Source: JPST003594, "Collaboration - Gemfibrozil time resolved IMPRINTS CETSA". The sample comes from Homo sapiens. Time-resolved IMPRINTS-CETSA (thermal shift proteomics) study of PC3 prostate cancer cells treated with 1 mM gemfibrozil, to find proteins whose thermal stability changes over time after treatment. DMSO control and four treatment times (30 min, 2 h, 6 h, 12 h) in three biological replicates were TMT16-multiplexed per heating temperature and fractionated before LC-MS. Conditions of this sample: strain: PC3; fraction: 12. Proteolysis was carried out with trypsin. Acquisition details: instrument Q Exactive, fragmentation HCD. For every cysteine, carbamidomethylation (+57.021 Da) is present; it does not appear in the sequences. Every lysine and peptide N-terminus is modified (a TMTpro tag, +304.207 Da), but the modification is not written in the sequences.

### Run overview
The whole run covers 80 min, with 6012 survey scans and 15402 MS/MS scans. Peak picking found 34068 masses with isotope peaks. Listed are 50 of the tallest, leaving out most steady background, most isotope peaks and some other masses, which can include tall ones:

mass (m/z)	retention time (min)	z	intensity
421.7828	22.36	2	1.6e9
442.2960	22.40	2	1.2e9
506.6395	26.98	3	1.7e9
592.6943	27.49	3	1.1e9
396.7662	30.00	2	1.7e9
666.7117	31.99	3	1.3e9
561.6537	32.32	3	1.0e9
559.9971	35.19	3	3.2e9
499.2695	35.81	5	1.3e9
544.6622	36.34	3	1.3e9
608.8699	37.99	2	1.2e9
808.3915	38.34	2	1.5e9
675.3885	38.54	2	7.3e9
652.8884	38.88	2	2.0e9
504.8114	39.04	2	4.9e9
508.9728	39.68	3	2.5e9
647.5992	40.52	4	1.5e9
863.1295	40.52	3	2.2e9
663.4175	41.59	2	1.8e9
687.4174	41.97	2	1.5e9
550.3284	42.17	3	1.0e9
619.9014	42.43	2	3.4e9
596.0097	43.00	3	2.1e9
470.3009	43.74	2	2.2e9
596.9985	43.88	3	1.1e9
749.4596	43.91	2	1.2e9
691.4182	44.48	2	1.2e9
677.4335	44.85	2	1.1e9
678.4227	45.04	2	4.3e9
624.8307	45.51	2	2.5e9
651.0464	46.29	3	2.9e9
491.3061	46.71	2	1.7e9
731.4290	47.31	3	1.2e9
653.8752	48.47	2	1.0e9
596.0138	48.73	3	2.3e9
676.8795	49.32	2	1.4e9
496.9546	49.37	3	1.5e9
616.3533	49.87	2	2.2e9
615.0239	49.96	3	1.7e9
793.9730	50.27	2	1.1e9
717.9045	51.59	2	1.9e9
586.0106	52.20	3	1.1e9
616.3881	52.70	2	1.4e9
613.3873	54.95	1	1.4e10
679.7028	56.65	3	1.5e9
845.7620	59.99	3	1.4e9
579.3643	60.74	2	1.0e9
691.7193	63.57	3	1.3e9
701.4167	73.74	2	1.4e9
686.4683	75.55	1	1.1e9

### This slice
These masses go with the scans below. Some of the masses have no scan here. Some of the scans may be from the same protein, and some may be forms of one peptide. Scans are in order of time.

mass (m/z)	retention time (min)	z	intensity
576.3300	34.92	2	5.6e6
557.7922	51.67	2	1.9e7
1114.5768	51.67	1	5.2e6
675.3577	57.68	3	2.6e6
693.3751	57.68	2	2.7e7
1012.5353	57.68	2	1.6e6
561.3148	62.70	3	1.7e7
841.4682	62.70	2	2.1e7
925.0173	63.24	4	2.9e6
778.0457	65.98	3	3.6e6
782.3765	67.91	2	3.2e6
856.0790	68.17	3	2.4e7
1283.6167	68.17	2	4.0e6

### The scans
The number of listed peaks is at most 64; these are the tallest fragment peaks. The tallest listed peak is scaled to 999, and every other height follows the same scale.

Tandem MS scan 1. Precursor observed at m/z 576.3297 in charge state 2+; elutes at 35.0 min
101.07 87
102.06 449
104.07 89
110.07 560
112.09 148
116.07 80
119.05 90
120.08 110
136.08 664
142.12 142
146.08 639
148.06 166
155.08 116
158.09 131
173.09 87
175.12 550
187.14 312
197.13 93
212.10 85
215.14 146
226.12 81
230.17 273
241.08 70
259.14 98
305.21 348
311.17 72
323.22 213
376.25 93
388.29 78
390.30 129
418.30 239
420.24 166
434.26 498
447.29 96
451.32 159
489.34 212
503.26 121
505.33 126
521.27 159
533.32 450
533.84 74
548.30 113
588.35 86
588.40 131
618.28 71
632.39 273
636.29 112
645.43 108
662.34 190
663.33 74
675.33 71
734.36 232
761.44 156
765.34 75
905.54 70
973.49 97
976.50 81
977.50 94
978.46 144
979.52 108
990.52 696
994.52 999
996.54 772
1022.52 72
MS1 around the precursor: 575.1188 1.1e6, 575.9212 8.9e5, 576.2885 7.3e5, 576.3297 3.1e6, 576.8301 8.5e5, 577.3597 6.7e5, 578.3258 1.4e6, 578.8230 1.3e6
Ion assignments: y(1) +R at 175.12, y(6) at 663.33, y(7) +A at 734.36, b(1) +I at 418.30, b(2) +A at 489.34, b(3) +V at 588.40, b(4) +G at 645.43, y(1)-NH3 at 158.09, y(2)-NH3 at 259.14, a(1) at 390.30, Imm-R-NH3 at 112.09, tag ion at 305.21
Proposed sequence: IAVGCATR, medium
Protein: Transketolase (TKT, P29401), if the peptide is right

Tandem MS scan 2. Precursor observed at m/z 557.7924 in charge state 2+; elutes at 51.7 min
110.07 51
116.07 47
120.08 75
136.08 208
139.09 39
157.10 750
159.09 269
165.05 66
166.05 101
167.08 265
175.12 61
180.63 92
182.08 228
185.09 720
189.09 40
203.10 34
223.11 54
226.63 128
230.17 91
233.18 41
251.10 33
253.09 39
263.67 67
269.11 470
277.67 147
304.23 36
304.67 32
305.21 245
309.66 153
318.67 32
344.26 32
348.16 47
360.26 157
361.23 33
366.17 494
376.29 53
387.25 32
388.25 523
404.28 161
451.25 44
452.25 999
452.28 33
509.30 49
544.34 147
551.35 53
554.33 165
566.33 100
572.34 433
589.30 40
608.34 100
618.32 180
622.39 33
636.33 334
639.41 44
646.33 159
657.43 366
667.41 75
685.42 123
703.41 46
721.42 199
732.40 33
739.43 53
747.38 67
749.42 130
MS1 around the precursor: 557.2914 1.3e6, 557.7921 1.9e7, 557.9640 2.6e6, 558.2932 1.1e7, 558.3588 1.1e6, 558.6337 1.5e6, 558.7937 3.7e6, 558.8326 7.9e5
Ion assignments: y(1) +Y at 182.08, y(2) +S at 269.11, y(3) +P at 366.17, b(1) +M(+15.99) at 452.25, b(3) +PS at 636.33, b(4) +L at 749.42, y(2)-H2O at 251.10, y(3)-H2O at 348.16, b(3)-CH4SO at 572.34, b(3)-H2O at 618.32, b(4)-CH4SO at 685.42, a(3) at 608.34, a(4) at 721.42, Imm-Y at 136.08, tag ion at 305.21
Proposed sequence: M(+15.99)PSLPSY, high
Protein: Transketolase (TKT, P29401)

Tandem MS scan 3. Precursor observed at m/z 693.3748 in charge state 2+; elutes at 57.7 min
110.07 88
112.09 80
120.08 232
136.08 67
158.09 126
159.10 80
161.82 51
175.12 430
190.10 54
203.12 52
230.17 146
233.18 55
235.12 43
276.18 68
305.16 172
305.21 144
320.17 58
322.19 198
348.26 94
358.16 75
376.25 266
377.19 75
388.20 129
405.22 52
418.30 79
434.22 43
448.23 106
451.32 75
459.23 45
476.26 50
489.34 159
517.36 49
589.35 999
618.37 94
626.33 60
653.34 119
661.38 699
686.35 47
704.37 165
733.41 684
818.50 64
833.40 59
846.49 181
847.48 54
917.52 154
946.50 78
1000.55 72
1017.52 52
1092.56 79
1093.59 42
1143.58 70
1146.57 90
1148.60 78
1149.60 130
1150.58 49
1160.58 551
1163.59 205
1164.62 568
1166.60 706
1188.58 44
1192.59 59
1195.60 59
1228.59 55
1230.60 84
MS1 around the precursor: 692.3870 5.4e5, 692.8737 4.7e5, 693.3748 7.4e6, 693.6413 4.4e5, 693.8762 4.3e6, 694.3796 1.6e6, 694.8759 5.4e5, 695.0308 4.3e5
Ion assignments: y(1) +R at 175.12, y(2) +F at 322.19, y(5) +LAM(+15.99) at 653.34, b(1) +A at 376.25, b(2) +L at 489.34, b(4) +ED at 733.41, b(5) +L at 846.49, b(6) +A at 917.52, y(1)-NH3 at 158.09, y(2)-NH3 at 305.16, y(3)-CH4SO at 405.22, y(4)-CH4SO at 476.26, y(5)-CH4SO at 589.35, y(6)-CH4SO at 704.37, y(8)-CH4SO at 946.50, a(1) at 348.26, a(5) at 818.50, parent-CH4SO(2+) at 661.38, internal LED at 358.16, Imm-R-NH3 at 112.09, Imm-F at 120.08, tag ion at 305.21
Proposed sequence: ALEDLAM(+15.99)FR, fairly high; or ALEDIAM(+15.99)FR, very low
These differ only by I and L, which have the same mass.
Protein: Transketolase (TKT, P29401) (or a close relative)

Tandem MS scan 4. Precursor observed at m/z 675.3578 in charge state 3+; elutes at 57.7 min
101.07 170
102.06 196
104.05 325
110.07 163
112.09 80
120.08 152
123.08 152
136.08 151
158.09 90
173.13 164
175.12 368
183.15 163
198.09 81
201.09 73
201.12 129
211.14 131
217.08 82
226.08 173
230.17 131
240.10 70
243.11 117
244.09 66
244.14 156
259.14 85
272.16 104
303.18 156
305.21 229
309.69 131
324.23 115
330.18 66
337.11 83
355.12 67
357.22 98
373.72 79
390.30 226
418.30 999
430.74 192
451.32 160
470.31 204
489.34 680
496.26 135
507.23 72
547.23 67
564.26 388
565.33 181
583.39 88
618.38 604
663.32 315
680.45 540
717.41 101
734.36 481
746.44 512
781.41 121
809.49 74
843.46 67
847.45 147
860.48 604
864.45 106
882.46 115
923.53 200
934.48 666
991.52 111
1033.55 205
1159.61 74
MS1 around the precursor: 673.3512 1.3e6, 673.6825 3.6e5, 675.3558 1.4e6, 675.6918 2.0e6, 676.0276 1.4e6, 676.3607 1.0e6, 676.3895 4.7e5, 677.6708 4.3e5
Ion assignments: y(1) +R at 175.12, y(4) +CAT at 507.23, y(5) +G at 564.26, y(6) +V at 663.32, y(7) +A at 734.36, y(8) +I at 847.45, y(9) +S at 934.48, y(10) +V at 1033.55, b(1) +I at 418.30, b(2) +A at 489.34, b(3) +E at 618.38, b(4) +Q at 746.44, b(5) +N at 860.48, b(6) +M at 991.52, y(1)-NH3 at 158.09, y(2)-NH3 at 259.14, y(3)-NH3 at 330.18, y(5)-NH3 at 547.23, b(5)-NH3 at 843.46, b(8)-H2O at 1159.61, a(1) at 390.30, internal SI-CO at 173.13, internal AE at 201.09, internal SI at 201.12, internal QN at 243.11, internal SIA at 272.16, Imm-Q at 101.07, Imm-E at 102.06, Imm-M at 104.05, Imm-R-NH3 at 112.09, tag ion at 305.21
Proposed sequence: IAEQNMVSIAVGCATR, high
Protein: Transketolase (TKT, P29401)

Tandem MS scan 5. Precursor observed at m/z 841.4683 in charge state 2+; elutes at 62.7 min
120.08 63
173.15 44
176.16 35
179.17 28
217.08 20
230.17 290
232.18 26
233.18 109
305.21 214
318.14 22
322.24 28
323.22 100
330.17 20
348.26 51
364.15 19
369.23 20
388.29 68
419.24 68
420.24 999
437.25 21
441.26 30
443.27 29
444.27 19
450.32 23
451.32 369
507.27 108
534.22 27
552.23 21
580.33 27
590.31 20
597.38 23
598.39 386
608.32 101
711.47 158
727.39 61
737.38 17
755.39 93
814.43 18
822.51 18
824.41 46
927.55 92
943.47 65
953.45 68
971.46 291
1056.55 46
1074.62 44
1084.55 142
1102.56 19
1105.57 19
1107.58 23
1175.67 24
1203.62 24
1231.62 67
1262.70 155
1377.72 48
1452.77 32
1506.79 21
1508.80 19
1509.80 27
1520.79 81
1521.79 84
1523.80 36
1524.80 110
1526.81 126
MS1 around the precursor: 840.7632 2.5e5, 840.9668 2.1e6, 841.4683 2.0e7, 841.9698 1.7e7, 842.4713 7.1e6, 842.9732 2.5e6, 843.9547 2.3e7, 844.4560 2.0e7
Ion assignments: y(1) +K at 451.32, y(2) +F at 598.39, y(3) +I at 711.47, y(5) +SE at 927.55, y(6) +F at 1074.62, y(7) +T at 1175.67, y(8) +S at 1262.70, b(1) +N(+0.98) at 420.24, b(2) +S at 507.27, b(3) +T at 608.32, b(4) +F at 755.39, b(6) +SE at 971.46, b(7) +I at 1084.55, b(8) +F at 1231.62, y(4)-H2O at 822.51, b(3)-H2O at 590.31, b(4)-H2O at 737.38, b(5)-H2O at 824.41, b(6)-H2O at 953.45, a(3) at 580.33, a(4) at 727.39, a(6) at 943.47, a(7) at 1056.55, a(8) at 1203.62, internal SE at 217.08, internal SEI at 330.17, internal FSE at 364.15, Imm-F at 120.08, tag ion at 305.21
Proposed sequence: N(+0.98)STFSEIFK, high
Protein: Transketolase (TKT, P29401)

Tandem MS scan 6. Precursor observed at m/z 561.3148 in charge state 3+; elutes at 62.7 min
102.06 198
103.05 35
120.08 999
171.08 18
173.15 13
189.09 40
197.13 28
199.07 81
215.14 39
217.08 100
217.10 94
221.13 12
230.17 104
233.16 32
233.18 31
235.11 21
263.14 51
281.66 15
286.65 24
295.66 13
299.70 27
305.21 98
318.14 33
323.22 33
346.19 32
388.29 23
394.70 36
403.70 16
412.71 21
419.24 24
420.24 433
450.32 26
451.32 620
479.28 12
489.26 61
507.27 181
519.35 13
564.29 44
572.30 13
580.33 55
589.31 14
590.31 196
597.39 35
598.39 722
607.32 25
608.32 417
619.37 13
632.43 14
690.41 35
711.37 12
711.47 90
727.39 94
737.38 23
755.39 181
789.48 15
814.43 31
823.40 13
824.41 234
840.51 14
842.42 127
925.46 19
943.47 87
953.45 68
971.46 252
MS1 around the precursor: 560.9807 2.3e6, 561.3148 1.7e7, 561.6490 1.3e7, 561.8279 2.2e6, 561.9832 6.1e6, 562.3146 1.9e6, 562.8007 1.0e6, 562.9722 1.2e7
Same neutral mass as scan 5, in a different charge state and at about the same time. Shared peaks include scan 5's b(1), b(2), b(3), b(4), b(6), y(1), y(2) and y(3).
Ion assignments: y(1) +K at 451.32, y(2) +F at 598.39, y(2)(2+) at 299.70, y(3) +I at 711.47, y(4) +E at 840.51, b(1) +N(+0.98) at 420.24, b(2) +S at 507.27, b(3) +T at 608.32, b(4) +F at 755.39, b(5) +S at 842.42, b(6) +E at 971.46, b(2)-H2O at 489.26, b(3)-H2O at 590.31, b(4)-H2O at 737.38, b(5)-H2O at 824.41, b(6)-H2O at 953.45, a(2) at 479.28, a(3) at 580.33, a(4) at 727.39, a(5) at 814.43, a(6) at 943.47, internal ST-H2O at 171.08, internal ST at 189.09, internal SE-H2O at 199.07, internal SE at 217.08, internal FS-H2O at 217.10, internal FS at 235.11, Imm-E at 102.06, Imm-F at 120.08, tag ion at 305.21
Proposed sequence: N(+0.98)STFSEIFK, high
Protein: Transketolase (TKT, P29401)

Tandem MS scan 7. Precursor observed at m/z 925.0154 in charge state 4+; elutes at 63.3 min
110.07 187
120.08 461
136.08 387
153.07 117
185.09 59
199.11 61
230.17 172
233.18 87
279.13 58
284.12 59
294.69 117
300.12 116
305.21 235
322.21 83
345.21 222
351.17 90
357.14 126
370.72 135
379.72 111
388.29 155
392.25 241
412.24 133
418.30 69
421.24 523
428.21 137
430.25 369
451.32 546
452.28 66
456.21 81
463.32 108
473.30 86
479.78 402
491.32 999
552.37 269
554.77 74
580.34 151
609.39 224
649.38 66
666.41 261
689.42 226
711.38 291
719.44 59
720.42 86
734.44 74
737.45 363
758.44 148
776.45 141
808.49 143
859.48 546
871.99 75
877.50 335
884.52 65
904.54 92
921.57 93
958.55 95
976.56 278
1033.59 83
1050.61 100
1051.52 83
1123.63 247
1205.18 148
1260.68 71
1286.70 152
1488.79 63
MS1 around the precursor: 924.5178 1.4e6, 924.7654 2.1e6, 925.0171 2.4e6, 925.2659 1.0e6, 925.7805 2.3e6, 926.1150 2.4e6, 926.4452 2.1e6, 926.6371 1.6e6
Ion assignments: y(1) +K at 451.32, y(2) +T at 552.37, y(3) +N at 666.41, y(4) +A at 737.45, y(5) +A at 808.49, y(6) +L at 921.57, y(7) +E at 1050.61, y(18)(2+) at 1205.18, b(1) +S at 392.25, b(2) +V at 491.32, b(4) +PT at 689.42, b(5) +S at 776.45, b(6) +T at 877.50, b(7) +V at 976.56, b(8) +F at 1123.63, b(9) +Y at 1286.70, y(3)-NH3 at 649.38, y(4)-H2O at 719.44, y(4)-NH3 at 720.42, y(6)-NH3 at 904.54, y(6)-H2O(2+) at 452.28, y(7)-NH3 at 1033.59, b(2)-H2O at 473.30, b(5)-H2O at 758.44, b(6)-H2O at 859.48, b(7)-H2O at 958.55, a(2) at 463.32, internal PS at 185.09, internal PT at 199.11, internal PSD at 300.12, internal PSDG at 357.14, internal PSDGV at 456.21, internal ATEK at 734.44, Imm-F at 120.08, Imm-Y at 136.08, tag ion at 305.21
Proposed sequence: SVPTSTVFYPSDGVATEKAVELAANTK at M+2, high
Protein: Transketolase (TKT, P29401)

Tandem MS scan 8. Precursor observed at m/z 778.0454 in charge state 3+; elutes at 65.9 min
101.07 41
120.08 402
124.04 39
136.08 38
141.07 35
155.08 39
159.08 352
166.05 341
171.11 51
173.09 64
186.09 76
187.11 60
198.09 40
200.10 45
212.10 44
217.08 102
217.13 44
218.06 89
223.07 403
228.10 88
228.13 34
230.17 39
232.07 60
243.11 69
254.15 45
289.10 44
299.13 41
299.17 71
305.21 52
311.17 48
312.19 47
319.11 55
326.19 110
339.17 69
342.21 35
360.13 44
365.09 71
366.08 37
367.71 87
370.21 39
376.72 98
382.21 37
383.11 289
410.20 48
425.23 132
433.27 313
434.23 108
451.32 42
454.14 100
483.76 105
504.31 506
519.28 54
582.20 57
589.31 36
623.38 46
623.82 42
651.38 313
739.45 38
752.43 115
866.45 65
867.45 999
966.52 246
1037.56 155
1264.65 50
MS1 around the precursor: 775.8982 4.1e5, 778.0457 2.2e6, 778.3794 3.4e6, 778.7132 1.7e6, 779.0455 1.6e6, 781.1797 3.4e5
Ion assignments: y(1) +M(+15.99) at 166.05, y(2) +G at 223.07, y(3) +C at 383.11, y(4) +A at 454.14, y(6) +GA at 582.20, b(1) +Q at 433.27, b(2) +A at 504.31, b(3) +F at 651.38, b(4) +T at 752.43, b(5) +D at 867.45, b(6) +V at 966.52, b(7) +A at 1037.56, y(2)-CH4SO at 159.08, y(3)-CH4SO at 319.11, y(3)-H2O at 365.09, b(10)-H2O at 1264.65, a(3) at 623.38, internal AT-H2O at 155.08, internal VA at 171.11, internal AT at 173.09, internal GQ at 186.09, internal GAA at 200.10, internal TD at 217.08, internal CG at 218.06, internal GLG at 228.13, internal AC at 232.07, internal GQG at 243.11, internal ACG at 289.10, internal LGQ at 299.17, internal GAAC at 360.13, Imm-Q at 101.07, Imm-F at 120.08, tag ion at 305.21
Proposed sequence: QAFTDVATGSLGQGLGAACGM(+15.99), high
Protein: Transketolase (TKT, P29401)

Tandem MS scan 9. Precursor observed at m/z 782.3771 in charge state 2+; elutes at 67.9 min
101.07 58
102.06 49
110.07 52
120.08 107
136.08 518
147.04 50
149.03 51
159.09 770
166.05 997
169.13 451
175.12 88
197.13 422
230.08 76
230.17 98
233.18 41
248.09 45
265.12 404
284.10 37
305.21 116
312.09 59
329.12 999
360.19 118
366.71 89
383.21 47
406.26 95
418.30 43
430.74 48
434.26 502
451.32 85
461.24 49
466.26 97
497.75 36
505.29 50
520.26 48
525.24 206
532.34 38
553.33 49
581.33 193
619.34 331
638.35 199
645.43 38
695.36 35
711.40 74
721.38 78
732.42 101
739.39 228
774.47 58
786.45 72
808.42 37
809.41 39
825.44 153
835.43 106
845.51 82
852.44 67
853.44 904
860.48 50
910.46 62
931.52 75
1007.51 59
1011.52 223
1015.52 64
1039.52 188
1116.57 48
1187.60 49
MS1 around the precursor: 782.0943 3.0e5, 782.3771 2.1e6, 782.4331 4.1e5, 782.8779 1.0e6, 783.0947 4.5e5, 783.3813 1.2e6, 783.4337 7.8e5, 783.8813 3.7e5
Ion assignments: y(1) +M(+15.99) at 166.05, y(2) +Y at 329.12, y(4) +PV at 525.24, b(1) +E at 434.26, b(2) +F at 581.33, b(3) +G at 638.35, b(4) +T at 739.39, b(5) +N at 853.44, b(6) +W at 1039.52, y(2)-CH4SO at 265.12, y(4)-CH4SO at 461.24, b(4)-H2O at 721.38, b(5)-H2O at 835.43, a(1) at 406.26, a(2) at 553.33, a(4) at 711.40, a(5) at 825.44, a(6) at 1011.52, internal PV-CO at 169.13, internal PV at 197.13, internal PVY at 360.19, internal WPV at 383.21, Imm-E at 102.06, Imm-F at 120.08, Imm-Y at 136.08, Imm-W at 159.09, tag ion at 305.21
Proposed sequence: EFGTNWPVYM(+15.99), high
Protein: Cytidine deaminase (CDA, P32320)

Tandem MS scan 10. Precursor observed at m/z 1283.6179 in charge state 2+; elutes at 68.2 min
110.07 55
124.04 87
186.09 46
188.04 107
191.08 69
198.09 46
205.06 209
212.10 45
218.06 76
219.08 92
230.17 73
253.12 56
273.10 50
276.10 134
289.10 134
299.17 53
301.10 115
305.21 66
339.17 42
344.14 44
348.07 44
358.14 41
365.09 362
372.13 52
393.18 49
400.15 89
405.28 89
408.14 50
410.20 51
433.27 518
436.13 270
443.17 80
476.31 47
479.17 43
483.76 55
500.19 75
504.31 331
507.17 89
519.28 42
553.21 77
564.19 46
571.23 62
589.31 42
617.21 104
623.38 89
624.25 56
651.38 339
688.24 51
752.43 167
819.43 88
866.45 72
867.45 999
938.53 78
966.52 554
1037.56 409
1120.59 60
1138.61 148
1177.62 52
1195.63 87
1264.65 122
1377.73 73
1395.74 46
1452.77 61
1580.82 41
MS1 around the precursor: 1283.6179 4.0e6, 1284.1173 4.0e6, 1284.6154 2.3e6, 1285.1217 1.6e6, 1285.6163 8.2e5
Against scan 8, this peptide measures about 234.11 Da heavier. Shared peaks include scan 8's b(1), b(2), b(3), b(4), b(5), b(6) and b(7). Shifted by that mass: scan 8's y(1) to 400.15 (y(3) here), y(3) to 617.21 (y(5) here), y(4) to 688.24 (y(6) here).
Ion assignments: y(2) +AY at 253.12, y(3) +M(+15.99) at 400.15, y(5) +CG at 617.21, y(6) +A at 688.24, b(1) +Q at 433.27, b(2) +A at 504.31, b(3) +F at 651.38, b(4) +T at 752.43, b(5) +D at 867.45, b(6) +V at 966.52, b(7) +A at 1037.56, b(8) +T at 1138.61, b(9) +G at 1195.63, b(11) +SL at 1395.74, b(12) +G at 1452.77, b(13) +Q at 1580.82, y(4)-CH4SO at 393.18, y(5)-CH4SO at 553.21, y(6)-CH4SO at 624.25, b(8)-H2O at 1120.59, b(9)-H2O at 1177.62, b(10)-H2O at 1264.65, b(11)-H2O at 1377.73, a(1) at 405.28, a(2) at 476.31, a(3) at 623.38, a(6) at 938.53, internal GQ at 186.09, internal M(+15.99)A-CO at 191.08, internal GM(+15.99) at 205.06, internal CG at 218.06, internal M(+15.99)A at 219.08, internal GM(+15.99)A at 276.10, internal ACG at 289.10, internal LGQ at 299.17, internal CGM(+15.99) at 365.09, internal ACGM(+15.99) at 436.13, tag ion at 305.21
Proposed sequence: QAFTDVATGSLGQGLGAACGM(+15.99)AY, high
Protein: Transketolase (TKT, P29401)

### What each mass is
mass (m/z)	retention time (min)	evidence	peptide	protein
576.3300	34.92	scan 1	IAVGCATR (uncertain)	TKT, if the peptide is right
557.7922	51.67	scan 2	M(+15.99)PSLPSY	TKT
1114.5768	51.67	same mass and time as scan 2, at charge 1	M(+15.99)PSLPSY	TKT
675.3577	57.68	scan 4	IAEQNMVSIAVGCATR	TKT
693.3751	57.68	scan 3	ALEDLAM(+15.99)FR	TKT (or a close relative)
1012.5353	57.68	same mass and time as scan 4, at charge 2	IAEQNMVSIAVGCATR	TKT
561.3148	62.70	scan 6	N(+0.98)STFSEIFK	TKT
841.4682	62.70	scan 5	N(+0.98)STFSEIFK	TKT
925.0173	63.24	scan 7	SVPTSTVFYPSDGVATEKAVELAANTK at M+2	TKT
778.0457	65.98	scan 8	QAFTDVATGSLGQGLGAACGM(+15.99)	TKT
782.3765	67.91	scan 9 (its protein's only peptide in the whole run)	EFGTNWPVYM(+15.99)	CDA (rests on one peptide)
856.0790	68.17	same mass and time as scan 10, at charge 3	QAFTDVATGSLGQGLGAACGM(+15.99)AY	TKT
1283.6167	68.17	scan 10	QAFTDVATGSLGQGLGAACGM(+15.99)AY	TKT

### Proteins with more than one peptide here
- Scans 2, 3, 4, 5, 6, 7, 8 and 10: 7 peptides of Transketolase (TKT, P29401). These scans cover residues 115-137, 303-309, 344-352, 364-379 and 430-465 of its 623 residues. 1 of the peptides could also come from a close relative. Scan 1 may belong here too.